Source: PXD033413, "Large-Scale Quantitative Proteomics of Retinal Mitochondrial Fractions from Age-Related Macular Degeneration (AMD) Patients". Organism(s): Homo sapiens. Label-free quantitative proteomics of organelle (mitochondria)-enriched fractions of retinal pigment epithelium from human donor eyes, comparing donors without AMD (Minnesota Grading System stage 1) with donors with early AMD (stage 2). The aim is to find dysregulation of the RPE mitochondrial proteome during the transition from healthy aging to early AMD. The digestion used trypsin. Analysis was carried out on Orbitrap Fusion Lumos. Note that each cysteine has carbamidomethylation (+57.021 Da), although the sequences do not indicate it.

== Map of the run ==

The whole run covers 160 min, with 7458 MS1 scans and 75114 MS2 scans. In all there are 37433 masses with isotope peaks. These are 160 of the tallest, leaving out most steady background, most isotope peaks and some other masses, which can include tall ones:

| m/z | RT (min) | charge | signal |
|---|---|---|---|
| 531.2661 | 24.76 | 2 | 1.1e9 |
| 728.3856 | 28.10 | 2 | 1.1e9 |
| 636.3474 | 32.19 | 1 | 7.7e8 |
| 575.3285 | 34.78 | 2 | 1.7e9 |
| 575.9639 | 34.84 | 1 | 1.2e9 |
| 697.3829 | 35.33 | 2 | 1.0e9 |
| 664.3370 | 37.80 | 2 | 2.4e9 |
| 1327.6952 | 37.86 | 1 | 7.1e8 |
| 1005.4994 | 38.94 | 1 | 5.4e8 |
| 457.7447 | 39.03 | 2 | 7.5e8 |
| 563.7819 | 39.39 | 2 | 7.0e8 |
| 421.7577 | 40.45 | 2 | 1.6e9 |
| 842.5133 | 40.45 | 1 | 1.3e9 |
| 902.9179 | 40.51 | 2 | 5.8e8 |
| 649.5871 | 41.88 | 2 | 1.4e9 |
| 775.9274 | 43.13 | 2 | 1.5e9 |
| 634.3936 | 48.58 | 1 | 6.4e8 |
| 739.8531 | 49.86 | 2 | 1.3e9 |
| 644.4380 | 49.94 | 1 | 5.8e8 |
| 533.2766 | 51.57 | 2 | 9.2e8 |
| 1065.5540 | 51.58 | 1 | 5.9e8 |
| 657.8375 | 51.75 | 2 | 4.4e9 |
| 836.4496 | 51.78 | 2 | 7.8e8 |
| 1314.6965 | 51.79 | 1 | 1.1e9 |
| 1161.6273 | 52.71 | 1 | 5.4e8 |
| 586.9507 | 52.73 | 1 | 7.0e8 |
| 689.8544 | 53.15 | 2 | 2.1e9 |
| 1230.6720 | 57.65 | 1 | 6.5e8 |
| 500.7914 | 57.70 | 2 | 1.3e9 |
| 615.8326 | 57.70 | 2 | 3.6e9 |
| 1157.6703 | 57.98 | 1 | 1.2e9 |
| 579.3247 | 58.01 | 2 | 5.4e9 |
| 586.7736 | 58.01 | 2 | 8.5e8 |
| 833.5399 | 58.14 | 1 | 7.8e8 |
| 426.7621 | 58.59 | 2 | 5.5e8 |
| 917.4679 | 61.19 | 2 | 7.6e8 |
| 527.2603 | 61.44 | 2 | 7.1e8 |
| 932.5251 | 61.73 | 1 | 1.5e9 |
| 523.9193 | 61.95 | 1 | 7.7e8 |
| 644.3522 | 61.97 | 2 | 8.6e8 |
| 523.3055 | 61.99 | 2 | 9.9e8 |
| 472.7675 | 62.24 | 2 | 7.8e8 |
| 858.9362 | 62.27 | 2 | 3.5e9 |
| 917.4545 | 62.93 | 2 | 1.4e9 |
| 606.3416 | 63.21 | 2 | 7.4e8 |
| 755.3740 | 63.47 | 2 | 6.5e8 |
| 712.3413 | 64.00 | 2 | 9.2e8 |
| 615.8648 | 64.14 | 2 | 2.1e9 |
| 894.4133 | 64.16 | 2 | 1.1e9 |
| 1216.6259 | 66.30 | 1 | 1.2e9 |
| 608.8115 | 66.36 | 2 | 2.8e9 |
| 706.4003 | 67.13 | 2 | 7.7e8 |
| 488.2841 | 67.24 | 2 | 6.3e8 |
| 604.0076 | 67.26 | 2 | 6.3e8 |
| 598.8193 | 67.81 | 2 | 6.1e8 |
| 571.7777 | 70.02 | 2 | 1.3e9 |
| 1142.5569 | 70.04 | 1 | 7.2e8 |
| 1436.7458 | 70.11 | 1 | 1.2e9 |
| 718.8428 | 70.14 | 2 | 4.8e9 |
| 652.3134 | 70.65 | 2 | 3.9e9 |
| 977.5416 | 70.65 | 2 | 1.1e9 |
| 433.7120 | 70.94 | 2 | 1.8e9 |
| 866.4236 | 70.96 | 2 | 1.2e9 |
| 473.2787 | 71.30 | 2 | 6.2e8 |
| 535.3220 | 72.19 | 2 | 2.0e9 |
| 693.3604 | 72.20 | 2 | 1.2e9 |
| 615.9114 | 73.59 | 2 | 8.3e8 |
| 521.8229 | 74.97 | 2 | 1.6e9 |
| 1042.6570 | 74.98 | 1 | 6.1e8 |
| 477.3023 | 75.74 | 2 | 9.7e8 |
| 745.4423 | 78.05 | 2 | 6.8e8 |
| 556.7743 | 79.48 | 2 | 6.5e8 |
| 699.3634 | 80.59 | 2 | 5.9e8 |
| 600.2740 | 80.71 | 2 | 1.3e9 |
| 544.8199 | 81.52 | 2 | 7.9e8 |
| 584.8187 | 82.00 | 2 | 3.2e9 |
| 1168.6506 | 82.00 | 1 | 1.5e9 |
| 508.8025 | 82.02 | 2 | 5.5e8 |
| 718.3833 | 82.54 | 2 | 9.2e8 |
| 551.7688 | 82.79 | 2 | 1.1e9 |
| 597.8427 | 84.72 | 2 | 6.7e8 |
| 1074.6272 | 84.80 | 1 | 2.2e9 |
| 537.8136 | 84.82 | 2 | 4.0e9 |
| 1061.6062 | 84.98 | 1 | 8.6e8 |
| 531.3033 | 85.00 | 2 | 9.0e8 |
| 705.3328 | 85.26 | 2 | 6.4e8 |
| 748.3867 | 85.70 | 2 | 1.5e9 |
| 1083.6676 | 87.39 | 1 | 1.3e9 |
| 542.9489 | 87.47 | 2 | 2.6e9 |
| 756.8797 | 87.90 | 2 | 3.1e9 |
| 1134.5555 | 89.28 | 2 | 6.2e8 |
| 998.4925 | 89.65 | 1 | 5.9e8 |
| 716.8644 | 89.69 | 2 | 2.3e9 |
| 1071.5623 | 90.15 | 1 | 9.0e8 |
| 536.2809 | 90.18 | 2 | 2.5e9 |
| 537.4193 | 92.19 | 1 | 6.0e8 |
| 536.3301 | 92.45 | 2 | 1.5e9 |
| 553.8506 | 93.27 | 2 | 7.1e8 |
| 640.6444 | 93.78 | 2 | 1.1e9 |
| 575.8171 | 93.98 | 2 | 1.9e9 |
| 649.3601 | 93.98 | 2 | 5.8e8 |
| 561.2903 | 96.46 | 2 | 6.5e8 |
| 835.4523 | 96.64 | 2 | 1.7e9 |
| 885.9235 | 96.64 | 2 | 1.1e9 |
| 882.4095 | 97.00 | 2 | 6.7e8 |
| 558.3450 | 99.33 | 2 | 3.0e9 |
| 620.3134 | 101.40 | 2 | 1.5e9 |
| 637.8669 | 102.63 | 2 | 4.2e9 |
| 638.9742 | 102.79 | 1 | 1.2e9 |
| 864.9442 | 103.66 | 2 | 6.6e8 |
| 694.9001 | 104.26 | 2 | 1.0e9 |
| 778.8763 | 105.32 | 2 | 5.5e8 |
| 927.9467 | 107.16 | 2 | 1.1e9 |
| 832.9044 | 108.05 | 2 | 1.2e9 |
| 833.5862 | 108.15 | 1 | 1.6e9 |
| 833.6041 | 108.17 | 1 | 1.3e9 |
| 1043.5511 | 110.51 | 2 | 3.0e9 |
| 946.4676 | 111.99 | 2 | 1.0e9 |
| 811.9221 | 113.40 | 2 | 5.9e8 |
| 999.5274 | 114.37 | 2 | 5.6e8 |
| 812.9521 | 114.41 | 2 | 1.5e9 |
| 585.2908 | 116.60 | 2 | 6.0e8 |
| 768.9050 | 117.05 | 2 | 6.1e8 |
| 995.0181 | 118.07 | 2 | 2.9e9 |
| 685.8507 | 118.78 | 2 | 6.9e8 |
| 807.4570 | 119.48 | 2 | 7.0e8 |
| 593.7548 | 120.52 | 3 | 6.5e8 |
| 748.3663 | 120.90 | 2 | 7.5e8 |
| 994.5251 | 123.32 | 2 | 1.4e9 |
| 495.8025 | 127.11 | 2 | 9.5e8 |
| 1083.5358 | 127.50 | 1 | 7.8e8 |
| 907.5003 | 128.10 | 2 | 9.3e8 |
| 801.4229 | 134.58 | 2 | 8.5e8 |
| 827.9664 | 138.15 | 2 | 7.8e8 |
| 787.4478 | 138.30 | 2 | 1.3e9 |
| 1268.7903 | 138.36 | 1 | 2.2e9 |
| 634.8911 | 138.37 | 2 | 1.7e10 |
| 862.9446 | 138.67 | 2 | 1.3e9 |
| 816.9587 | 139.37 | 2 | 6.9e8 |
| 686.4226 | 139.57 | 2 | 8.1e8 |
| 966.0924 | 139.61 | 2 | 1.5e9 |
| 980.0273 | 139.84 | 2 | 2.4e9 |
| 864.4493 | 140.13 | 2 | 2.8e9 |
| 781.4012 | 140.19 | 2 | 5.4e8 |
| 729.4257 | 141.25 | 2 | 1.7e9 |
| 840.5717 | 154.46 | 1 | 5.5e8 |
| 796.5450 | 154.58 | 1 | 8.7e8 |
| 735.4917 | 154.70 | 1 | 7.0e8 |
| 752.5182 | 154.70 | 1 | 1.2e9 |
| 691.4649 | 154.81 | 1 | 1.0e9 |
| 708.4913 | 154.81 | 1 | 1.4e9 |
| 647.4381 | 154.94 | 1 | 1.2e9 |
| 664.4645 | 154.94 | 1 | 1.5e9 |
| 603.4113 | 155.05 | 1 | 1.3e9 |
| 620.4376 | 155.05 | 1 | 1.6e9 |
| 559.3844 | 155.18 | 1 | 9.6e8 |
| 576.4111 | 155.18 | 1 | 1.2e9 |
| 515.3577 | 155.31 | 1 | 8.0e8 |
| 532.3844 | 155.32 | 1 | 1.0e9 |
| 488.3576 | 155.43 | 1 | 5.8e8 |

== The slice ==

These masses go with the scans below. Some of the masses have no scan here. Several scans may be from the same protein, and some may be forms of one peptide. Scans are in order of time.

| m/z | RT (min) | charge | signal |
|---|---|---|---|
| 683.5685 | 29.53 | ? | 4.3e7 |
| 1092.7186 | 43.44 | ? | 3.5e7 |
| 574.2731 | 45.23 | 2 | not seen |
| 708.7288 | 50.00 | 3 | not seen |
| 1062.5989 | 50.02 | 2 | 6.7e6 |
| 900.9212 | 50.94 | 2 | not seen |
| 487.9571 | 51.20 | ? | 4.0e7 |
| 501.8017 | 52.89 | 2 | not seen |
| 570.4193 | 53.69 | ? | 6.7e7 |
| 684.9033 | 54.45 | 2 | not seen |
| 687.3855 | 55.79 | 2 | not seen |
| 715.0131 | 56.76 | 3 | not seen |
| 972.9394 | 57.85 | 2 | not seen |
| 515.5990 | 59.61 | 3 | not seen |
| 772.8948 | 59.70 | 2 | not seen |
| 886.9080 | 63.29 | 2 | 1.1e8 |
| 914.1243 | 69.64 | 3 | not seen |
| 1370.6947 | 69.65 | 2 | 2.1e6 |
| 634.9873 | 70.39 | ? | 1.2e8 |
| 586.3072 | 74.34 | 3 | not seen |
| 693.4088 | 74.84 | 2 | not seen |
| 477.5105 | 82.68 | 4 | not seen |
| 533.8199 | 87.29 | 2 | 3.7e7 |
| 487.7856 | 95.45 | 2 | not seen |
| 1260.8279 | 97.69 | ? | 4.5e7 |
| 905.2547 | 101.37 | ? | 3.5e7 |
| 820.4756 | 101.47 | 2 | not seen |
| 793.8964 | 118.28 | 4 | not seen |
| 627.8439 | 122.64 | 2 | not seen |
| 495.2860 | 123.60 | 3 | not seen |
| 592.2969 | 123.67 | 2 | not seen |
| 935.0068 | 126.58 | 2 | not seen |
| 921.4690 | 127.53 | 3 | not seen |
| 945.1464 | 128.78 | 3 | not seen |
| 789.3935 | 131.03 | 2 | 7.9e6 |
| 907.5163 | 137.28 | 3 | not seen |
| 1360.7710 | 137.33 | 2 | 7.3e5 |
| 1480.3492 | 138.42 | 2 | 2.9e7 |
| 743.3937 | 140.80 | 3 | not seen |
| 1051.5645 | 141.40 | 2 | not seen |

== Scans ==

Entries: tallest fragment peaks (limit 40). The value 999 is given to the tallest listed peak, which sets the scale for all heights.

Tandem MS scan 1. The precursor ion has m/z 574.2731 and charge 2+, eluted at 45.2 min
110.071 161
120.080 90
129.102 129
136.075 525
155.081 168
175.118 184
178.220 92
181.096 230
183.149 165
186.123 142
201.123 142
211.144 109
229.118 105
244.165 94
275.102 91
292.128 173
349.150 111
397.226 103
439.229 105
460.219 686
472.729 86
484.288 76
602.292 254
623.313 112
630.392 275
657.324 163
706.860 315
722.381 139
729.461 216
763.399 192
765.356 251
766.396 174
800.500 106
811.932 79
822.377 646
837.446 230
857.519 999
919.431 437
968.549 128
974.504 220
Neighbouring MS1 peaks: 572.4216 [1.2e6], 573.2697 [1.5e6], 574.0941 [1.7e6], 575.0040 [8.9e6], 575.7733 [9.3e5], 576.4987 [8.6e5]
ID: LDPGYYTYR - 0.99
Labelled peaks: 136.075 is imm(Y), 175.118 is y1, 201.123 is a2, 229.118 is b2, 439.229 is y3, 460.219 is y7 2+, 602.292 is y4, 765.356 is y5, 822.377 is y6, 919.431 is y7

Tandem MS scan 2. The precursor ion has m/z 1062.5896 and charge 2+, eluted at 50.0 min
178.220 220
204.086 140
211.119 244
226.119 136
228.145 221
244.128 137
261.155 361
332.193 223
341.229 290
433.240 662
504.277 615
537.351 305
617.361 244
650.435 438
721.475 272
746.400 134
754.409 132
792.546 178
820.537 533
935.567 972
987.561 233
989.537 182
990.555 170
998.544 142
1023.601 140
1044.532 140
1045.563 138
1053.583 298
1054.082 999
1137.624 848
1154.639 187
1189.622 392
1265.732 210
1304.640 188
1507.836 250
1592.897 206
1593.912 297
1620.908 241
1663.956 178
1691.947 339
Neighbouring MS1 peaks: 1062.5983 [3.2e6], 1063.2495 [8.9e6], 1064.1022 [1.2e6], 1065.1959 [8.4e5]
ID: ARIPVIAVDSDKNQLATANK - 0.99
Labelled peaks: 211.119 is b2-NH3, 228.145 is b2, 244.128 is y2-NH3, 261.155 is y2, 332.193 is y3, 341.229 is b3, 433.240 is y4, 504.277 is y5, 537.351 is b5, 617.361 is y6, 650.435 is b6, 721.475 is b7, 754.409 is b14 2+, 792.546 is a8, 820.537 is b8, 935.567 is b9, 987.561 is y9, 989.537 is b19 2+, 1053.583 is p-H2O 2+, 1054.082 is p-NH3 2+, 1137.624 is b11, 1189.622 is y11, 1265.732 is b12, 1304.640 is y12, 1507.836 is b14, 1620.908 is b15, 1663.956 is a16, 1691.947 is b16

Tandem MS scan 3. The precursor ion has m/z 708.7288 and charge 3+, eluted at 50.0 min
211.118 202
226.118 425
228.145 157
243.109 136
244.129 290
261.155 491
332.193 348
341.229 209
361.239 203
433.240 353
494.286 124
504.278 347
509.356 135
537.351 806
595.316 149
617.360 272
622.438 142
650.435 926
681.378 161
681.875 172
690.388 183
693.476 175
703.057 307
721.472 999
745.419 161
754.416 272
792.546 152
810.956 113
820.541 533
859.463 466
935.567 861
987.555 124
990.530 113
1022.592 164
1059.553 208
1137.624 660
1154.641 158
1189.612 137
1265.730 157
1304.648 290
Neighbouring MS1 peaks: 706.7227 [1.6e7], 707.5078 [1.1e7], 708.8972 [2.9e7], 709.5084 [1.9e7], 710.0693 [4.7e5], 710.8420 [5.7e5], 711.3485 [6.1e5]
Same neutral mass as scan 2, in a different charge state and at about the same time. Shared peaks include that scan's y2, y3, y4, y5, y6, y9, y11 and y12.
ID: ARIPVIAVDSDKNQLATANK - 0.99
Labelled peaks: 211.118 is b2-NH3, 228.145 is b2, 243.109 is int. NQ, 244.129 is y2-NH3, 261.155 is y2, 332.193 is y3, 341.229 is b3, 361.239 is b7 2+, 433.240 is y4, 494.286 is y9 2+, 504.278 is y5, 509.356 is a5, 537.351 is b5, 595.316 is y11 2+, 617.360 is y6, 622.438 is a6, 650.435 is b6, 681.378 is b13-H2O 2+, 681.875 is b13-NH3 2+, 690.388 is b13 2+, 693.476 is a7, 703.057 is p-NH3 3+, 721.472 is b7, 745.419 is y7, 754.416 is b14 2+, 792.546 is a8, 810.956 is b15 2+, 820.541 is b8, 859.463 is y8, 935.567 is b9, 987.555 is y9, 1022.592 is b10, 1137.624 is b11, 1189.612 is y11, 1265.730 is b12, 1304.648 is y12

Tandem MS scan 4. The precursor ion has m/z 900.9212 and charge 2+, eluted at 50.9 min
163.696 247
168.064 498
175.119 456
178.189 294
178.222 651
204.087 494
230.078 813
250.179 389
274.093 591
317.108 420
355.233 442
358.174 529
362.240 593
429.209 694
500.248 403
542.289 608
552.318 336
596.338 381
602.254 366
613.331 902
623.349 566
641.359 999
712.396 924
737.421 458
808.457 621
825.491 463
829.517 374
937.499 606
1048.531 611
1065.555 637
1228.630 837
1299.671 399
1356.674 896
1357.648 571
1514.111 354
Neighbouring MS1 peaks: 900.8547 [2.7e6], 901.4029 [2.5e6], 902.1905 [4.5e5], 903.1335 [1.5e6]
ID: DNSQGAYQEAFDISKK - 0.99
Labelled peaks: 230.078 is b2, 317.108 is b3, 362.240 is y3, 737.421 is y6, 808.457 is y7, 937.499 is y8, 1048.531 is y9-NH3, 1065.555 is y9, 1228.630 is y10, 1299.671 is y11, 1356.674 is y12

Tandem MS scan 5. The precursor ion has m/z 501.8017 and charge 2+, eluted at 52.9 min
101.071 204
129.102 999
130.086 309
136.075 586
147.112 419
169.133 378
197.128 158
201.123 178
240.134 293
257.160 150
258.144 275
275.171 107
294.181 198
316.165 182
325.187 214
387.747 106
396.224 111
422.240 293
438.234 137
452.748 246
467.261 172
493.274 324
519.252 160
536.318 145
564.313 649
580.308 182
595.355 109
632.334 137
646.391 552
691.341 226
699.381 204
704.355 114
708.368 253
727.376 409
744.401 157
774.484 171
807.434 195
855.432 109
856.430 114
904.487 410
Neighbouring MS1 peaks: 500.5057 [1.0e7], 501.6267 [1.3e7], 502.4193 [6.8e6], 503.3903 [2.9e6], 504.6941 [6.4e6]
ID: VEKPFAIAK - 0.99
Labelled peaks: 129.102 is y1-H2O, 130.086 is y1-NH3, 147.112 is y1, 201.123 is a2, 275.171 is y5 2+, 387.747 is y7 2+, 646.391 is y6, 774.484 is y7

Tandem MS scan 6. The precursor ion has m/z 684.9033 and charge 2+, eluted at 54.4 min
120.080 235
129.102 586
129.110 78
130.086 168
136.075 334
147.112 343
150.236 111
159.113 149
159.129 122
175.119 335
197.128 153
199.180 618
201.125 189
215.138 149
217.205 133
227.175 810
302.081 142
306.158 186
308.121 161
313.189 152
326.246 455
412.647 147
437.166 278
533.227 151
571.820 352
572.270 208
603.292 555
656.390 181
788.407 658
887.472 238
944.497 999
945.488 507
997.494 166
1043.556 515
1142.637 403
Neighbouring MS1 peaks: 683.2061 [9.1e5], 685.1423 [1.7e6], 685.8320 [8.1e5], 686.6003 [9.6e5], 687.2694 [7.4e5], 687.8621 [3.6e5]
ID: LIVVGVGKPAEMR - 0.99
Labelled peaks: 175.119 is y1, 199.180 is a2, 227.175 is b2, 306.158 is y2, 326.246 is b3, 571.820 is y11 2+, 603.292 is y5, 788.407 is y7, 887.472 is y8, 944.497 is y9, 1043.556 is y10, 1142.637 is y11

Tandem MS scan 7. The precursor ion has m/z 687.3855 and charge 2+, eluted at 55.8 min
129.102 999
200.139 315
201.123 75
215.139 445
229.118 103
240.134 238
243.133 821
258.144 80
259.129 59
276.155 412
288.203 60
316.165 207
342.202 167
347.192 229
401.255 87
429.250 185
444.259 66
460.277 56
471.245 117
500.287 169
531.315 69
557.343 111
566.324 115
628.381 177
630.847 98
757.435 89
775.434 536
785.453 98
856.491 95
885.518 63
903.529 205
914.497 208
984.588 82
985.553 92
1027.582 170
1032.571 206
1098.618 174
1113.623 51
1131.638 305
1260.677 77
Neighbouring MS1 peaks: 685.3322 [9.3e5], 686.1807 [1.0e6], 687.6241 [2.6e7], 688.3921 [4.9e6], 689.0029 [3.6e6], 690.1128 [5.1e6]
ID: IEVEKPFAIAKE - 0.99
Labelled peaks: 200.139 is int. AK, 201.123 is int. EV-CO, 215.139 is a2, 229.118 is int. EV, 243.133 is b2, 258.144 is y2-H2O, 259.129 is y2-NH3, 276.155 is y2, 316.165 is int. PFA, 342.202 is b3, 347.192 is y3, 429.250 is int. PFAI, 444.259 is int. KPFA, 460.277 is y4, 471.245 is b4, 500.287 is int. PFAIA, 531.315 is y5, 566.324 is y10 2+, 628.381 is int. PFAIAK, 630.847 is y11 2+, 775.434 is y7, 885.518 is y8-H2O, 903.529 is y8, 914.497 is b8, 1027.582 is b9, 1032.571 is y9, 1098.618 is b10, 1113.623 is y10-H2O, 1131.638 is y10, 1260.677 is y11

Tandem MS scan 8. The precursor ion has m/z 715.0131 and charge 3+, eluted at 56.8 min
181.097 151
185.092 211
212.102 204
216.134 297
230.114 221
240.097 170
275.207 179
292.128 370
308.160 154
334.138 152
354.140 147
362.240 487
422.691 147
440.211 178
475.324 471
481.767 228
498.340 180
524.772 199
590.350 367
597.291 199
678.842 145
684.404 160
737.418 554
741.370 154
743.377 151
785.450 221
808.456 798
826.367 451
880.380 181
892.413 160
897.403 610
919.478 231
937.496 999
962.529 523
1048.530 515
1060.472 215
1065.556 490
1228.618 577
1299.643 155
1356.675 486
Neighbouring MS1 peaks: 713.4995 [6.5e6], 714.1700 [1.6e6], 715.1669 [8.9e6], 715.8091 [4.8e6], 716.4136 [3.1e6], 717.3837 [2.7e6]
Compared with scan 4, this peptide measures about 342.19 Da heavier. Shared peaks include scan 4's y3, y6, y7, y8, y9, y10 and y12.
ID: QTIDNSQGAYQEAFDISKK - 0.99
Labelled peaks: 212.102 is b2-H2O, 216.134 is int. SK, 230.114 is b2, 275.207 is y2, 292.128 is int. YQ, 334.138 is int. AFD, 362.240 is y3, 440.211 is b4-H2O, 475.324 is y4, 524.772 is y9-NH3 2+, 590.350 is y5, 678.842 is y12 2+, 737.418 is y6, 808.456 is y7, 826.367 is b8-H2O, 892.413 is y16-NH3 2+, 897.403 is b9-H2O, 937.496 is y8, 1048.530 is y9-NH3, 1060.472 is b10-H2O, 1065.556 is y9, 1228.618 is y10, 1356.675 is y12

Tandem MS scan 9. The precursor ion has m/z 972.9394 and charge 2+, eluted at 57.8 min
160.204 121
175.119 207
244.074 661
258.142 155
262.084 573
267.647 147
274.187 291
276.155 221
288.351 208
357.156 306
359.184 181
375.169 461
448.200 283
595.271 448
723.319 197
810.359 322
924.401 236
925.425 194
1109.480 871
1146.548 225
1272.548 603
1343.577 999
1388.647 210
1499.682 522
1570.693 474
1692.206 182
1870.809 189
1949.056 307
ID: CTIAGVAYGQNSQFGDEK - 0.99
Labelled peaks: 244.074 is b2-H2O, 258.142 is y2-H2O, 262.084 is b2, 276.155 is y2, 357.156 is b3-H2O, 375.169 is b3, 448.200 is y4, 595.271 is y5, 723.319 is y6, 810.359 is y7, 924.401 is y8, 1109.480 is y10, 1272.548 is y11, 1343.577 is y12, 1499.682 is y14, 1570.693 is y15

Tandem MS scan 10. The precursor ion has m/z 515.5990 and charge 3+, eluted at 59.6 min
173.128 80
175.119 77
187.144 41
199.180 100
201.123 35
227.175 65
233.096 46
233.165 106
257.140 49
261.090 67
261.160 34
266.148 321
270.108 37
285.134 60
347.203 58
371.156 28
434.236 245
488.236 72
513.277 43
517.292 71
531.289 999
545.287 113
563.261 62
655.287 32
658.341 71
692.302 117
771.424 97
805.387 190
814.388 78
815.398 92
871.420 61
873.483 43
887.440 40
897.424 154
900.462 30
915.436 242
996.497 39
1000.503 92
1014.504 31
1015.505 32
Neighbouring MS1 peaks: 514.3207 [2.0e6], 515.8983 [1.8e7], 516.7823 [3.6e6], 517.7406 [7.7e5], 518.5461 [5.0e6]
ID: FLFHPGDTVPSTAR - 0.99
Labelled peaks: 173.128 is int. TV-CO, 175.119 is y1, 201.123 is int. TV, 233.165 is a2, 257.140 is y5-H2O 2+, 261.160 is b2, 266.148 is y5 2+, 270.108 is int. PGD, 285.134 is int. FH, 347.203 is y3, 371.156 is int. PGDT, 434.236 is y4, 513.277 is y5-H2O, 517.292 is a4, 531.289 is y5, 545.287 is b4, 814.388 is b7, 887.440 is a8, 897.424 is b8-H2O, 915.436 is b8, 996.497 is b9-H2O, 1000.503 is y10, 1014.504 is b9, 1015.505 is b9 M+1

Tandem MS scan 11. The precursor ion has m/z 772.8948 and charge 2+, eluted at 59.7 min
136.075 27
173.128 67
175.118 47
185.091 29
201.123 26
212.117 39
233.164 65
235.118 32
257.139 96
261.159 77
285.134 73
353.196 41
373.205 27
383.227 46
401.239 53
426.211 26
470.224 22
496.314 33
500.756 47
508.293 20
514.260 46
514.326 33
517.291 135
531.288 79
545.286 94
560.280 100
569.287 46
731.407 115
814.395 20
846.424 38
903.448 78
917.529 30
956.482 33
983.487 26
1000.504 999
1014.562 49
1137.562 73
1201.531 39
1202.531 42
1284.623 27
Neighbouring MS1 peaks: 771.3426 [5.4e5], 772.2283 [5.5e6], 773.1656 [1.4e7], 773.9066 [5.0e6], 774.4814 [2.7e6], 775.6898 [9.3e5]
The same neutral mass as scan 10, at another charge and at about the same time. Shared peaks include scan 10's b2, b4, b7, y1, y5 and y10.
ID: FLFHPGDTVPSTAR - 0.99
Labelled peaks: 173.128 is int. TV-CO, 175.118 is y1, 185.091 is int. PS, 201.123 is int. TV, 233.164 is a2, 235.118 is int. HP, 257.139 is int. FH-CO, 261.159 is b2, 285.134 is int. FH, 470.224 is int. PGDTV, 500.756 is y10 2+, 514.260 is y5-NH3, 517.291 is a4, 531.288 is y5, 545.286 is b4, 560.280 is y11-H2O 2+, 569.287 is y11 2+, 731.407 is y7, 814.395 is b7, 846.424 is y8, 903.448 is y9, 983.487 is y10-NH3, 1000.504 is y10, 1137.562 is y11, 1284.623 is y12

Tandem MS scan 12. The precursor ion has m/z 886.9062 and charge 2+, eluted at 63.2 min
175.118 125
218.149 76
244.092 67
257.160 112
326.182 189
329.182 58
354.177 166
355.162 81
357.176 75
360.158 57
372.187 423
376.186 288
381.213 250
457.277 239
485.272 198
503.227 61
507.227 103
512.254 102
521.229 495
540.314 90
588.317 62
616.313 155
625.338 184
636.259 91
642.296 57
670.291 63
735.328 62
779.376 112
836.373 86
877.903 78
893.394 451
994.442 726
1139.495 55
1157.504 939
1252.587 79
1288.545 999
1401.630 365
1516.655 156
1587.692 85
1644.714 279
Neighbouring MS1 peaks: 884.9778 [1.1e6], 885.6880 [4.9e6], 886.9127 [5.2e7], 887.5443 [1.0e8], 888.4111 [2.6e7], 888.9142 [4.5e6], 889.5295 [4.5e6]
ID: KGADIMYTGTVDCWR - 0.99
Labelled peaks: 175.118 is y1, 244.092 is int. GAD, 257.160 is b3, 354.177 is b4-H2O, 355.162 is b4-NH3, 357.176 is int. GADI, 360.158 is int. DIM, 372.187 is b4, 457.277 is a5, 485.272 is b5, 521.229 is y3, 588.317 is a6, 616.313 is b6, 636.259 is y4, 735.328 is y5, 779.376 is b7, 836.373 is y6, 877.903 is p-H2O 2+, 893.394 is y7, 994.442 is y8, 1139.495 is y9-H2O, 1157.504 is y9, 1252.587 is b12, 1288.545 is y10, 1401.630 is y11, 1516.655 is y12, 1587.692 is y13, 1644.714 is y14

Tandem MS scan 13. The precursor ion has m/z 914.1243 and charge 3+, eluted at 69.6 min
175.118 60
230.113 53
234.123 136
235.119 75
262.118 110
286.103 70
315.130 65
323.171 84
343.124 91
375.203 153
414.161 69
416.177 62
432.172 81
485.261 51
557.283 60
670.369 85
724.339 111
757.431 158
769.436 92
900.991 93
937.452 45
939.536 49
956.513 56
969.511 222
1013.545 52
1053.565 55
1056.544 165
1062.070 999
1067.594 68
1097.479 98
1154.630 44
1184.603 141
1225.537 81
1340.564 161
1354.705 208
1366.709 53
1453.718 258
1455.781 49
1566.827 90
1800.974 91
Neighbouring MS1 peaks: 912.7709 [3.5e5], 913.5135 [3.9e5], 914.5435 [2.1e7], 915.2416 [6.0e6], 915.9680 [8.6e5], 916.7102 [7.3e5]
ID: DSTGAADPPQPHIVGIQSPDQQAALAR - 0.90
Labelled peaks: 175.118 is y1, 230.113 is int. TGA, 235.119 is int. PH, 286.103 is b3-H2O, 315.130 is int. GAAD, 323.171 is int. PPQ, 343.124 is b4-H2O, 414.161 is b5-H2O, 432.172 is b5, 485.261 is y9 2+, 557.283 is int. PPQPH, 670.369 is int. PPQPHI, 757.431 is y7, 900.991 is y17 2+, 956.513 is y18-NH3 2+, 969.511 is y9, 1013.545 is y19 2+, 1053.565 is y20-NH3 2+, 1056.544 is y10, 1062.070 is y20 2+, 1184.603 is y11, 1354.705 is y13, 1800.974 is y17
Apparently also in the isolation window: NFILDQCNVYNSGQR (2+), giving 262.118 is b2, 375.203 is b3, 724.339 is y6, 937.452 is y8, 1097.479 is y9, 1225.537 is y10, 1340.564 is y11

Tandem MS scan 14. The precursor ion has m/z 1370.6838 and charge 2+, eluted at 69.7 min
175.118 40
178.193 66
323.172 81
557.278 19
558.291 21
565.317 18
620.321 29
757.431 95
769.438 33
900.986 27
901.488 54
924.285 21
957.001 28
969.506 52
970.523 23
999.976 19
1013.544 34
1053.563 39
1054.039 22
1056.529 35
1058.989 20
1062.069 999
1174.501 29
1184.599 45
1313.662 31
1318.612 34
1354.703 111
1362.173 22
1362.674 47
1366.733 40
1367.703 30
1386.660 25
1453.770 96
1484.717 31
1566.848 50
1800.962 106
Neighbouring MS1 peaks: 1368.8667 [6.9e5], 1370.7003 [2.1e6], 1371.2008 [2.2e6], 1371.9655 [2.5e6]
Same neutral mass as scan 13, in a different charge state and at about the same time. The peaks in common include scan 13's y9, y10, y11, y13, y17, y17 2+, y19 2+ and y20 2+.
ID: DSTGAADPPQPHIVGIQSPDQQAALAR - 0.90
Labelled peaks: 175.118 is y1, 323.172 is int. PPQ, 557.278 is int. PPQPH, 757.431 is y7, 900.986 is y17 2+, 901.488 is y17 2+ M+1, 969.506 is y9, 1013.544 is y19 2+, 1053.563 is y20-NH3 2+, 1056.529 is y10, 1062.069 is y20 2+, 1174.501 is b12, 1184.599 is y11, 1354.703 is y13, 1362.173 is p-NH3 2+, 1362.674 is p-NH3 2+ M+1, 1386.660 is b14, 1453.770 is y14, 1566.848 is y15, 1800.962 is y17

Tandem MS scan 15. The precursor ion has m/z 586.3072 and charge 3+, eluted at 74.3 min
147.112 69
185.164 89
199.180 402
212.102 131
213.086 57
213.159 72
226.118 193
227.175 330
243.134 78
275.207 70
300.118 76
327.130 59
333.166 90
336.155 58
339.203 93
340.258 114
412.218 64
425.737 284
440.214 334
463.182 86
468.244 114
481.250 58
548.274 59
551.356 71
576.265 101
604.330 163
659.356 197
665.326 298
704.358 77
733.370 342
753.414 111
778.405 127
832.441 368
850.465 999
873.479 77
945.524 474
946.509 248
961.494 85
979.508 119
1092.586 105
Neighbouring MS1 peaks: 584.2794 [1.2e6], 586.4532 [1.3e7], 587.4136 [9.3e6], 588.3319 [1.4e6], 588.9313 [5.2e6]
ID: NPDIPQLEPSDYLKK - 0.98
Labelled peaks: 147.112 is y1, 212.102 is b2, 213.086 is int. PD, 226.118 is int. PQ, 243.134 is int. LE, 275.207 is y2, 300.118 is int. PSD, 327.130 is b3, 339.203 is int. IPQ, 412.218 is a4, 425.737 is y7 2+, 440.214 is b4, 463.182 is int. PSDY, 468.244 is int. PQLE, 481.250 is y8-H2O 2+, 551.356 is y4, 576.265 is int. PSDYL, 659.356 is y11 2+, 665.326 is b6, 704.358 is int. PSDYLK, 753.414 is y6, 778.405 is b7, 850.465 is y7, 961.494 is y8-H2O, 979.508 is y8, 1092.586 is y9

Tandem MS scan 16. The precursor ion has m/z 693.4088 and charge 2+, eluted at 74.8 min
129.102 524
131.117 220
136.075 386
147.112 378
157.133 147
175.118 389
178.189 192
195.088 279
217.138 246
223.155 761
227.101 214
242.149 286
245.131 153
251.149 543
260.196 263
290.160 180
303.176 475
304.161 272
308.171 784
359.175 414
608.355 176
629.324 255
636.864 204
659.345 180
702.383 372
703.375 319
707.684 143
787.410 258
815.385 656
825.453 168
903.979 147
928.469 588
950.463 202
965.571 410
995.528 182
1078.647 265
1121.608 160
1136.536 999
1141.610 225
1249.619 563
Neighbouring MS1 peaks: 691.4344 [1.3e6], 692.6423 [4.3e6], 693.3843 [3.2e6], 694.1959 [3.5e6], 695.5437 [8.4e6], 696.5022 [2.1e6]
ID: IGHIQYLSTIIK - 0.99
Labelled peaks: 129.102 is y1-H2O, 136.075 is imm(Y), 147.112 is y1, 260.196 is y2, 290.160 is b3-H2O, 308.171 is b3, 608.355 is y10 2+, 636.864 is y11 2+, 825.453 is b7, 965.571 is y8, 995.528 is b9-H2O, 1078.647 is y9

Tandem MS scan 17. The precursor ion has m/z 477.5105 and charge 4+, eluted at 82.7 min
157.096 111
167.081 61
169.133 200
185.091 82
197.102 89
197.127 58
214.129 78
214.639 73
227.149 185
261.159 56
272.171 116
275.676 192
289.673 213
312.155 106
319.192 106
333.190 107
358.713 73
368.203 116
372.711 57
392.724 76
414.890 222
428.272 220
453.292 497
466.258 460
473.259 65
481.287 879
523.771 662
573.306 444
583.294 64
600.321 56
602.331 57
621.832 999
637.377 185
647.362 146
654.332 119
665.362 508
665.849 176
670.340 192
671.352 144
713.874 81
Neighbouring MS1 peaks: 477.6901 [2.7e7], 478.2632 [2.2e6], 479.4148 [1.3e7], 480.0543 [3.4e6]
ID: GRPGLPSPVDFLAGDRPR - 0.99
Labelled peaks: 157.096 is int. PS-CO, 167.081 is int. PS-H2O, 169.133 is int. PV-CO, 185.091 is int. PS, 197.102 is b2-NH3, 197.127 is int. PV, 214.129 is b2, 214.639 is y3 2+, 261.159 is int. FL, 272.171 is y2, 289.673 is b6 2+, 312.155 is int. PVD, 333.190 is b7 2+, 368.203 is b4, 372.711 is b8-H2O 2+, 392.724 is y7 2+, 414.890 is y11 3+, 428.272 is y3, 453.292 is a5, 466.258 is y8 2+, 473.259 is p-NH3 4+, 481.287 is b5, 523.771 is y9 2+, 573.306 is y10 2+, 583.294 is y5-NH3, 600.321 is y5, 621.832 is y11 2+, 647.362 is b7-H2O, 654.332 is y6-NH3, 671.352 is y6, 713.874 is y13 2+

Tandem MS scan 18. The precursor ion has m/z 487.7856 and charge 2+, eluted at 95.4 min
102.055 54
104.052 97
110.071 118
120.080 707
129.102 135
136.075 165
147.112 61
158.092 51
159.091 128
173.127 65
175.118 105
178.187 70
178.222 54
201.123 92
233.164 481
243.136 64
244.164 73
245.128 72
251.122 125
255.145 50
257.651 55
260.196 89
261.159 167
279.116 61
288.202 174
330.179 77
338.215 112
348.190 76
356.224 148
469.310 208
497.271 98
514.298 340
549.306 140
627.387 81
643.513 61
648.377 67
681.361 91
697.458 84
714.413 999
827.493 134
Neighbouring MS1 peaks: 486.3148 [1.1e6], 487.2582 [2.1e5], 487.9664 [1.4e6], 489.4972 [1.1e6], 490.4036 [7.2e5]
ID: LFSLKQQ(-17.03)K - 0.25; else LFSLKQ(-17.03)QK - 0.25
Labelled peaks, assuming the first: 120.080 is imm(F), 129.102 is y1-H2O, 147.112 is y1, 173.127 is int. SL-CO, 201.123 is int. SL, 233.164 is a2, 257.651 is y4 2+, 261.159 is b2, 330.179 is b3-H2O, 348.190 is b3, 497.271 is y4-NH3, 514.298 is y4, 627.387 is y5, 714.413 is y6

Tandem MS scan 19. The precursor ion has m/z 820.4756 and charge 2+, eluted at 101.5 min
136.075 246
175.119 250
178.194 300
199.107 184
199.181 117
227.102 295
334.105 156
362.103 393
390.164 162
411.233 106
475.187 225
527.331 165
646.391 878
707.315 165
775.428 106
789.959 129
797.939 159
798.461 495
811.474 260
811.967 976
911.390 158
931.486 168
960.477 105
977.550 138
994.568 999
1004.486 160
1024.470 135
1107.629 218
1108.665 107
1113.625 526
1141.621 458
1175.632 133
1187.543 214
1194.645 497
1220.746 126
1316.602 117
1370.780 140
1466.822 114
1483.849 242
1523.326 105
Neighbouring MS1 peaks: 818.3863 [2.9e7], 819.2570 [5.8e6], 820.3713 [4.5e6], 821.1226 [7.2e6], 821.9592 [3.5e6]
ID: RLTGVPAALDLITSGR - 0.90
Labelled peaks: 175.119 is y1, 411.233 is b4-NH3, 527.331 is b5, 646.391 is y6, 811.474 is p-H2O 2+, 811.967 is p-NH3 2+, 977.550 is b10-NH3, 994.568 is b10, 1113.625 is y11, 1220.746 is b12, 1370.780 is y14, 1466.822 is y15-NH3, 1483.849 is y15

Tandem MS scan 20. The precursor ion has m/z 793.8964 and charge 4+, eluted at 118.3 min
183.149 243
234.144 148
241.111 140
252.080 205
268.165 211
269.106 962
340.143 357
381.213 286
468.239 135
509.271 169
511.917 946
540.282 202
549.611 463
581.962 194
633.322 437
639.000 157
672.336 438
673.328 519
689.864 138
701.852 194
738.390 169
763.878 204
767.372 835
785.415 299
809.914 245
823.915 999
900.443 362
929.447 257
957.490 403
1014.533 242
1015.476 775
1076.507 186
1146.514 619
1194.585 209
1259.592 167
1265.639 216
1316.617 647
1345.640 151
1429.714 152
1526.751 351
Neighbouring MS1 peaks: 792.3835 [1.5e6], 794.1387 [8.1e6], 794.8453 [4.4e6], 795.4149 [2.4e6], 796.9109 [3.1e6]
ID: MHAAYIRPGGVHQDLPLGLMDDIYQFSK - 0.99
Labelled peaks: 234.144 is y2, 241.111 is a2, 268.165 is int. PLG, 269.106 is b2, 340.143 is b3, 381.213 is y3, 509.271 is y4, 511.917 is b14 3+, 549.611 is b15 3+, 581.962 is b16 3+, 672.336 is y5, 763.878 is y13 2+, 767.372 is b14 2+, 785.415 is y6, 823.915 is b15 2+, 900.443 is y7, 957.490 is b18 2+, 1015.476 is y8, 1146.514 is y9, 1194.585 is b22 2+, 1259.592 is y10, 1316.617 is y11, 1429.714 is y12, 1526.751 is y13

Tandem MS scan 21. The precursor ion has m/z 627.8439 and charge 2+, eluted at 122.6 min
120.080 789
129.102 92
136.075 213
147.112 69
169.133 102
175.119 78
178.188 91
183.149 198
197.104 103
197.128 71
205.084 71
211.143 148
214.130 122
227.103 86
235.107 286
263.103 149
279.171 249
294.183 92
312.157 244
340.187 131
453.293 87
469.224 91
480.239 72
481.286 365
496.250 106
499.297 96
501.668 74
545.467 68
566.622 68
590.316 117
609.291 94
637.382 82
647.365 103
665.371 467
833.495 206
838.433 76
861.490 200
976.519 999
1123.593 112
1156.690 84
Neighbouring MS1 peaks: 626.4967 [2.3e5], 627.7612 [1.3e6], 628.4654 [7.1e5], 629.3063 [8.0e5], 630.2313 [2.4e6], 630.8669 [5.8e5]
ID: GRPGLPSPVDFL - 0.99
Labelled peaks: 120.080 is imm(F), 169.133 is int. PV-CO, 183.149 is int. LP-CO, 197.104 is b2-NH3, 197.128 is int. PV, 211.143 is int. LP, 214.130 is b2, 235.107 is int. DF-CO, 263.103 is int. DF, 279.171 is y2, 312.157 is int. PVD, 453.293 is a5, 481.286 is b5, 590.316 is y5, 647.365 is b7-H2O, 665.371 is b7, 833.495 is a9, 861.490 is b9, 976.519 is b10, 1123.593 is b11

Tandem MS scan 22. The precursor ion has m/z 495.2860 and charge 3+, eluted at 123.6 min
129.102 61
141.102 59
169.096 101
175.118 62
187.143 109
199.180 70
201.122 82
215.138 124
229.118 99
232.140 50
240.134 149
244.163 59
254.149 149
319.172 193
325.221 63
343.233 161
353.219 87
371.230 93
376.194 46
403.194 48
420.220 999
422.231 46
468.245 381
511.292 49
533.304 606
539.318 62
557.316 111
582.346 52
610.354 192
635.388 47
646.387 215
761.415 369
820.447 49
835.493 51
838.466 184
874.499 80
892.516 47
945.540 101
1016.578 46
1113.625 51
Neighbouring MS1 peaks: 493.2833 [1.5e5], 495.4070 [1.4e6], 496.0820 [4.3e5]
Against scan 19, this peptide measures about 156.10 Da lighter. Recurring here: that scan's y1, y6 and y11. Moved by the same mass: scan 19's b5 to 371.230 (b4 here), b10 to 838.466 (b9 here).
ID: LTGVPAALDLITSGR - 0.99
Labelled peaks: 141.102 is int. PA-CO, 169.096 is int. PA, 175.118 is y1, 187.143 is a2, 201.122 is int. LD-CO, 215.138 is b2, 229.118 is int. LD, 232.140 is y2, 240.134 is int. PAA, 244.163 is a3, 254.149 is b3-H2O, 319.172 is y3, 343.233 is a4, 353.219 is b4-H2O, 371.230 is b4, 403.194 is y4-NH3, 420.220 is y4, 468.245 is int. PAALD, 533.304 is y5, 539.318 is b6, 557.316 is y11 2+, 610.354 is b7, 646.387 is y6, 761.415 is y7, 820.447 is b9-H2O, 838.466 is b9, 874.499 is y8, 945.540 is y9, 1016.578 is y10, 1113.625 is y11

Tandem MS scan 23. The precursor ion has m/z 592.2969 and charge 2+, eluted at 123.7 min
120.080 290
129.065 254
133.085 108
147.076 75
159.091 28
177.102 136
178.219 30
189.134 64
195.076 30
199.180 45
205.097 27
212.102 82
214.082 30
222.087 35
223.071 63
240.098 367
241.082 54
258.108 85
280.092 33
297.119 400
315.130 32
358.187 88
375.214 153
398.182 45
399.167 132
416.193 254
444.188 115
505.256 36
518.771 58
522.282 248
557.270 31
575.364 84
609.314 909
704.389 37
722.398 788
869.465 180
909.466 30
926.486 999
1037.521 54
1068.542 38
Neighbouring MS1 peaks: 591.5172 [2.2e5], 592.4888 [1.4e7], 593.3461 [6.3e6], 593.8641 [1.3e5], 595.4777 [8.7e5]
ID: EQGFLSFWR(+14.02) - 0.90
Labelled peaks: 120.080 is imm(F), 159.091 is imm(W), 177.102 is int. GF-CO, 189.134 is y1, 205.097 is int. GF, 240.098 is b2-H2O, 241.082 is b2-NH3, 258.108 is b2, 297.119 is b3-H2O, 315.130 is b3, 358.187 is y2-NH3, 375.214 is y2, 444.188 is b4-H2O, 505.256 is y3-NH3, 518.771 is y8-H2O 2+, 522.282 is y3, 557.270 is b5-H2O, 609.314 is y4, 704.389 is y5-H2O, 722.398 is y5, 869.465 is y6, 909.466 is y7-NH3, 926.486 is y7, 1037.521 is y8-NH3

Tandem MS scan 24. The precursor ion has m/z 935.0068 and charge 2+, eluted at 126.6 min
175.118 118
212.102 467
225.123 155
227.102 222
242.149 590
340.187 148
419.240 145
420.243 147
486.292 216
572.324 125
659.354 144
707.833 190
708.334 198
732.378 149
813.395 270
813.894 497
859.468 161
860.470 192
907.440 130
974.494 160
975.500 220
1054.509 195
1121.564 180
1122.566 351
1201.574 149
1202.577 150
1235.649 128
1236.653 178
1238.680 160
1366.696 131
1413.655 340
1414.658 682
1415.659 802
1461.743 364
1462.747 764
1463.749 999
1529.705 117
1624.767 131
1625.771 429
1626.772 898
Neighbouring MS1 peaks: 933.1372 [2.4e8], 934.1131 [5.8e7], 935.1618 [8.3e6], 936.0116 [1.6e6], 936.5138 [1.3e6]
ID: IDTSTLNLFQHLPELK - 0.60; else LSSGLVTAALYGRLYER - 0.05
Labelled peaks, assuming the first: 340.187 is int. LPE, 486.292 is y4, 732.378 is b13-NH3 2+, 1238.680 is y10, 1366.696 is b12-NH3, 1462.747 is b13-H2O, 1463.749 is b13-NH3

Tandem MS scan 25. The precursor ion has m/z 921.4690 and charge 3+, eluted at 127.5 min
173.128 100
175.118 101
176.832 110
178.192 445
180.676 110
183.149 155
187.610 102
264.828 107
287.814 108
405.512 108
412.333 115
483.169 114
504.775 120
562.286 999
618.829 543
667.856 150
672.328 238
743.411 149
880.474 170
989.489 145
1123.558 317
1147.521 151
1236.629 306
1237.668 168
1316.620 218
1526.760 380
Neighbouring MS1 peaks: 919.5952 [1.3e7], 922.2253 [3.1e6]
Relative to scan 20, this peptide measures about 410.17 Da lighter. Recurring here: that scan's y5, y11 and y13. Moved by the same mass, divided by the ion's charge: scan 20's b14 2+ to 562.286 (b10 2+ here), b15 2+ to 618.829 (b11 2+ here), b22 2+ to 989.489 (b18 2+ here).
ID: YIRPGGVHQDLPLGLMDDIYQFSK - 0.90
Labelled peaks: 504.775 is b9 2+, 562.286 is b10 2+, 618.829 is b11 2+, 672.328 is y5, 743.411 is b7, 880.474 is b8, 989.489 is b18 2+, 1123.558 is b10, 1236.629 is b11, 1316.620 is y11, 1526.760 is y13

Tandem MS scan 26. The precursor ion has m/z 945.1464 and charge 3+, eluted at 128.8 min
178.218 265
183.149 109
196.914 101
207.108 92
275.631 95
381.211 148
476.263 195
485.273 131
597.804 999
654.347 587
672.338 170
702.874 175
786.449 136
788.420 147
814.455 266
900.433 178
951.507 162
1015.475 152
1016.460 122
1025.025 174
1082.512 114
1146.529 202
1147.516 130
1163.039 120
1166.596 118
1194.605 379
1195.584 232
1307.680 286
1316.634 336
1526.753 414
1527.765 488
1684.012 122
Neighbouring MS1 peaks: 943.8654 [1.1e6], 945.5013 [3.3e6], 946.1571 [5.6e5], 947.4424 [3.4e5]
Relative to scan 25, the neutral mass is about 71.03 Da heavier. The peaks in common include that scan's y5, y11 and y13. Moved by the same mass, divided by the ion's charge: scan 25's b7 to 814.455 (b8 here), b8 to 951.507 (b9 here), b10 to 1194.605 (b11 here), b10 2+ to 597.804 (b11 2+ here), b11 to 1307.680 (b12 here).
ID: AYIRPGGVHQDLPLGLMDDIYQFSK - 0.99
Labelled peaks: 381.211 is y3, 476.263 is b9 2+, 597.804 is b11 2+, 654.347 is b12 2+, 672.338 is y5, 702.874 is b13 2+, 814.455 is b8, 900.433 is y7, 951.507 is b9, 1015.475 is y8, 1025.025 is b19 2+, 1146.529 is y9, 1194.605 is b11, 1307.680 is b12, 1316.634 is y11, 1526.753 is y13, 1527.765 is y13 M+1

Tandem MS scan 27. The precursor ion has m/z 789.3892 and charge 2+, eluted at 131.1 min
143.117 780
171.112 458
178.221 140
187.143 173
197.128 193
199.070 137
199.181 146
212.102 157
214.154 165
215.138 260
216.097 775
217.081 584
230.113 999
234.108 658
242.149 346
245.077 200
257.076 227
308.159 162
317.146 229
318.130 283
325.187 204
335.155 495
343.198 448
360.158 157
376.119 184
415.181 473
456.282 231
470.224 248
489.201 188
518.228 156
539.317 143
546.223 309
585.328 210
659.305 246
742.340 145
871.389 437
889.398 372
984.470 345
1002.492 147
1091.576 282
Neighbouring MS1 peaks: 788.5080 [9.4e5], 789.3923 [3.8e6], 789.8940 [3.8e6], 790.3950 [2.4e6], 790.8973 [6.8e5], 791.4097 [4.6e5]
ID: AVEDMLETLQITQS - 0.99
Labelled peaks: 143.117 is a2, 171.112 is b2, 187.143 is int. TL-CO, 197.128 is int. TL-H2O, 212.102 is int. TQ-H2O, 214.154 is int. LQ-CO, 215.138 is int. TL, 216.097 is y2-H2O, 217.081 is y2-NH3, 230.113 is int. TQ, 234.108 is y2, 242.149 is int. LQ, 245.077 is int. ED, 317.146 is y3-H2O, 318.130 is y3-NH3, 325.187 is int. TLQ-H2O, 335.155 is y3, 343.198 is int. TLQ, 360.158 is int. DML, 376.119 is int. EDM, 415.181 is b4, 456.282 is int. TLQI, 489.201 is int. EDML, 518.228 is a5, 546.223 is b5, 659.305 is b6, 871.389 is b8-H2O, 889.398 is b8, 984.470 is b9-H2O

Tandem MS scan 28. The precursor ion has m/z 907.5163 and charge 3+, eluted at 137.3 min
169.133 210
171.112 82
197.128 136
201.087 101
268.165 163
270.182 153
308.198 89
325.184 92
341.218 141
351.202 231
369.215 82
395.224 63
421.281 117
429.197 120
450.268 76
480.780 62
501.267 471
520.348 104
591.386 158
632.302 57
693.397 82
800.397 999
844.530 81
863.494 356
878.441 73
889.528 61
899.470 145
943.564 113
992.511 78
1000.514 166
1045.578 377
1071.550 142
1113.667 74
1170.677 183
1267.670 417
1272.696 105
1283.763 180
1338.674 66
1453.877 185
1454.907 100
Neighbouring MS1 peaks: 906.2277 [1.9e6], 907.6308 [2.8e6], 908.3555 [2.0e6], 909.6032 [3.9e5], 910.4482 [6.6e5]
ID: VAVAPTPVQPPIIVAPVATVPAMPQEK - 0.99
Labelled peaks: 169.133 is int. PV-CO, 171.112 is b2, 197.128 is int. PV, 268.165 is int. VAP, 270.182 is b3, 308.198 is int. PPI, 325.184 is int. PVQ, 341.218 is b4, 369.215 is int. VAPT, 421.281 is int. PPII, 501.267 is y4, 520.348 is int. PPIIV, 591.386 is int. PPIIVA, 632.302 is y5, 800.397 is y7, 863.494 is b9, 899.470 is y8, 1000.514 is y9, 1071.550 is y10, 1170.677 is b12, 1267.670 is y12, 1283.763 is b13, 1453.877 is b15

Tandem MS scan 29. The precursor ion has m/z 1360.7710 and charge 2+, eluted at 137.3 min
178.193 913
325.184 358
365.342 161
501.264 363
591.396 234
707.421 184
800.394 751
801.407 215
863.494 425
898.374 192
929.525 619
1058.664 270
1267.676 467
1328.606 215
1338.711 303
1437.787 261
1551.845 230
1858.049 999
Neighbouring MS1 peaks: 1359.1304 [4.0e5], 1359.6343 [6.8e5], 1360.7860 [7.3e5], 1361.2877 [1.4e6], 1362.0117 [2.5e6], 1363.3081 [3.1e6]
The same neutral mass as scan 28, at another charge and at about the same time. Recurring here: that scan's b9, y4, y7 and y12.
ID: VAVAPTPVQPPIIVAPVATVPAMPQEK - 0.60
Labelled peaks: 325.184 is int. PVQ, 501.264 is y4, 800.394 is y7, 863.494 is b9, 929.525 is y18 2+, 1267.676 is y12, 1338.711 is y13, 1437.787 is y14, 1858.049 is y18

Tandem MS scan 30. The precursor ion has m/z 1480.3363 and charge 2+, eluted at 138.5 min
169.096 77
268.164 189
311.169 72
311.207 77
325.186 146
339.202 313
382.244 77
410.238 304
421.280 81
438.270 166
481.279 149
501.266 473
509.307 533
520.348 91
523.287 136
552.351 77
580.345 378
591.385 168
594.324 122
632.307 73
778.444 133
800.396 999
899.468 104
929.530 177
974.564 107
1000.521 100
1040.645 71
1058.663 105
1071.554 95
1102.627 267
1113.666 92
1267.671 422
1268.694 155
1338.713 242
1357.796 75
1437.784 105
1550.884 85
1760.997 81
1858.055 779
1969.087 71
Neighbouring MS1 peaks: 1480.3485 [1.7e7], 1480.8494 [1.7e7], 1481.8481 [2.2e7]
Relative to scan 28, the neutral mass is about 239.13 Da heavier. Recurring here: that scan's y4, y5, y7, y8, y9, y10 and y12. Shifted by that mass: scan 28's b2 to 410.238 (b5 here), b3 to 509.307 (b6 here), b4 to 580.345 (b7 here), b9 to 1102.627 (b12 here).
ID: APAVAVAPTPVQPPIIVAPVATVPAMPQEK - 0.99
Labelled peaks: 169.096 is b2, 268.164 is int. PAV, 311.207 is a4, 325.186 is int. PVQ, 339.202 is b4, 382.244 is a5, 410.238 is b5, 421.280 is int. PPII, 438.270 is int. PAVAV, 501.266 is y4, 509.307 is b6, 520.348 is int. PPIIV, 523.287 is int. PTPVQ, 552.351 is a7, 580.345 is b7, 591.385 is int. PPIIVA, 632.307 is y5, 778.444 is b9, 800.396 is y7, 899.468 is y8, 929.530 is y18 2+, 974.564 is b11, 1000.521 is y9, 1071.554 is y10, 1102.627 is b12, 1267.671 is y12, 1338.713 is y13, 1437.784 is y14, 1760.997 is y17, 1858.055 is y18, 1969.087 is y19-NH3

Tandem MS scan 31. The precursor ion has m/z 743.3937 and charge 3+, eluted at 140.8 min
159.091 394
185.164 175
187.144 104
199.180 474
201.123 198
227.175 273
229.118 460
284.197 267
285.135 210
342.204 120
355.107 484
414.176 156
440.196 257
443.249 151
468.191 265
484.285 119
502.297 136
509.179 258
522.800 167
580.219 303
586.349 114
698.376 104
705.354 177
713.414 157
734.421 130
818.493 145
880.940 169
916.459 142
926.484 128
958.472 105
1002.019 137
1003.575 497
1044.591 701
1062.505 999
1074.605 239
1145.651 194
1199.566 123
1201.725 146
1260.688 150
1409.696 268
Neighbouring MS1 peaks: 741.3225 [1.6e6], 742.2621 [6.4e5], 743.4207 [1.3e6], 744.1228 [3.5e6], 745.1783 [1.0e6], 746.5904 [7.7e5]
ID: LLGLAGFFPLHPMMITNAER - 0.90
Labelled peaks: 199.180 is a2, 227.175 is b2, 284.197 is b3, 705.354 is y12 2+, 880.940 is y15 2+, 916.459 is y16 2+, 1062.505 is y9, 1199.566 is y10, 1409.696 is y12

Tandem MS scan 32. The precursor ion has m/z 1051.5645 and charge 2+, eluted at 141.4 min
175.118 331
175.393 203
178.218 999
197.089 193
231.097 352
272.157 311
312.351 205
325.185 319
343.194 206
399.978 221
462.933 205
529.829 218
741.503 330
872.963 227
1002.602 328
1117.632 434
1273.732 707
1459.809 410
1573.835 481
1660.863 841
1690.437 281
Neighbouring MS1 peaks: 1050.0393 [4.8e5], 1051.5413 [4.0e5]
ID: GLTAVSNN(+0.98)AGVDNFGLGLLLR - 0.55; else GLTAVSN(+0.98)NAGVDNFGLGLLLR - 0.40
Labelled peaks, assuming the first: 175.118 is y1, 272.157 is b3, 325.185 is b4-H2O, 343.194 is b4, 741.503 is y7, 1002.602 is y9, 1117.632 is y10, 1273.732 is y12, 1459.809 is y14, 1573.835 is y15, 1660.863 is y16

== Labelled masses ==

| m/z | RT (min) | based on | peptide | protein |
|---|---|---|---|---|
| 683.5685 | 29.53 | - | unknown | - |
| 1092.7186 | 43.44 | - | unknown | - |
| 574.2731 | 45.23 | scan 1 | LDPGYYTYR | STRA6 |
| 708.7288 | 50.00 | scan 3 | ARIPVIAVDSDKNQLATANK | EHHADH |
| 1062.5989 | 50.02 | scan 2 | ARIPVIAVDSDKNQLATANK | EHHADH |
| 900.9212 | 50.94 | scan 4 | DNSQGAYQEAFDISKK | YWHAQ |
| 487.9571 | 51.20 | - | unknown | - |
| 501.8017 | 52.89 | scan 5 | VEKPFAIAK | PPIB |
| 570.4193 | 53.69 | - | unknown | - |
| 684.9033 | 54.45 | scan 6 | LIVVGVGKPAEMR | NBEAL1 |
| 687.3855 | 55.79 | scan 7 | IEVEKPFAIAKE | PPIB |
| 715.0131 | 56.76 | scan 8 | QTIDNSQGAYQEAFDISKK | YWHAQ |
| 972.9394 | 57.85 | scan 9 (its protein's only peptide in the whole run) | CTIAGVAYGQNSQFGDEK | ATP8A1 (or a close relative) (rests on one peptide) |
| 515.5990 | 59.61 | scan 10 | FLFHPGDTVPSTAR | TMEM176B |
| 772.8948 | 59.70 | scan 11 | FLFHPGDTVPSTAR | TMEM176B |
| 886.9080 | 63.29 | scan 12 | KGADIMYTGTVDCWR | SLC25A4 (or a close relative) |
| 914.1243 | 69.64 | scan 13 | DSTGAADPPQPHIVGIQSPDQQAALAR | ECSIT |
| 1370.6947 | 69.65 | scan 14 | DSTGAADPPQPHIVGIQSPDQQAALAR | ECSIT |
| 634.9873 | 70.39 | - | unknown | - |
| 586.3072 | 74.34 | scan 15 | NPDIPQLEPSDYLKK | EHHADH |
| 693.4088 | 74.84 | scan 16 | IGHIQYLSTIIK | NBEAL1 |
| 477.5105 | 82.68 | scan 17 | GRPGLPSPVDFLAGDRPR | STRA6 |
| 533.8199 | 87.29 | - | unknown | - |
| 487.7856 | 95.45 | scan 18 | LFSLKQQ(-17.03)K (only a guess) | UBE2M, if the peptide is right |
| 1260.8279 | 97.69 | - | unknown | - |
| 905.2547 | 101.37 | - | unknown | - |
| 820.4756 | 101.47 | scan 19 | RLTGVPAALDLITSGR | EHHADH |
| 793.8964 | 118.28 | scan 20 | MHAAYIRPGGVHQDLPLGLMDDIYQFSK | NDUFS2 |
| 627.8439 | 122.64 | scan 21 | GRPGLPSPVDFL | STRA6 |
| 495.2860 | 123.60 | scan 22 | LTGVPAALDLITSGR | EHHADH |
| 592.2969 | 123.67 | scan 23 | EQGFLSFWR(+14.02) | SLC25A4 |
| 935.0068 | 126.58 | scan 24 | IDTSTLNLFQHLPELK (uncertain) | NBEAL1, if the peptide is right |
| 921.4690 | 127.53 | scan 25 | YIRPGGVHQDLPLGLMDDIYQFSK | NDUFS2 |
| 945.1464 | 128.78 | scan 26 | AYIRPGGVHQDLPLGLMDDIYQFSK | NDUFS2 |
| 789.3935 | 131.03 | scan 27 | AVEDMLETLQITQS | EMC2 |
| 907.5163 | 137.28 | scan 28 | VAVAPTPVQPPIIVAPVATVPAMPQEK | RRBP1 |
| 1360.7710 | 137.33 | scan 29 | VAVAPTPVQPPIIVAPVATVPAMPQEK (uncertain) | RRBP1, if the peptide is right |
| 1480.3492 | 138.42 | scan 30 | APAVAVAPTPVQPPIIVAPVATVPAMPQEK | RRBP1 |
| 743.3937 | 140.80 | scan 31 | LLGLAGFFPLHPMMITNAER | MRPS16 |
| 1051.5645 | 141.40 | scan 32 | GLTAVSNN(+0.98)AGVDNFGLGLLLR (site uncertain) | OXCT1 |

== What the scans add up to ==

- Scans 1, 17 and 21: 3 peptides of Receptor for retinol uptake STRA6 (STRA6, Q9BX79). These scans cover residues 83-100 and 559-567 of its 667 residues.
- Scans 2, 3, 15, 19 and 22: 4 peptides of Peroxisomal bifunctional enzyme (EHHADH, Q08426). These scans cover residues 141-156, 319-338 and 686-700 of its 723 residues.
- Scans 4 and 8: 2 peptides of 14-3-3 protein theta (YWHAQ, P27348). These scans cover residues 140-158 of its 245 residues.
- Scans 5 and 7: 2 peptides of Peptidyl-prolyl cis-trans isomerase B (PPIB, P23284). These scans cover residues 205-216 of its 216 residues.
- Scans 6 and 16: 2 peptides of Neurobeachin-like protein 1 (NBEAL1, Q6ZS30). These scans cover residues 1019-1030 and 2651-2663 of its 2694 residues. Scan 24 may belong here too.
- Scans 12 and 23: 2 peptides of ADP/ATP translocase 1 (SLC25A4, P12235). These scans cover residues 64-72 and 245-259 of its 298 residues. 1 of the peptides could also come from a close relative.
- Scans 20, 25 and 26: 3 peptides of NADH dehydrogenase [ubiquinone] iron-sulfur protein 2, mitochondrial (NDUFS2, O75306). These scans cover residues 222-249 of its 463 residues.
- Scans 28 and 30: 2 peptides of Ribosome-binding protein 1 (RRBP1, Q9P2E9). These scans cover residues 102-131 of its 1410 residues. Scan 29 may belong here too.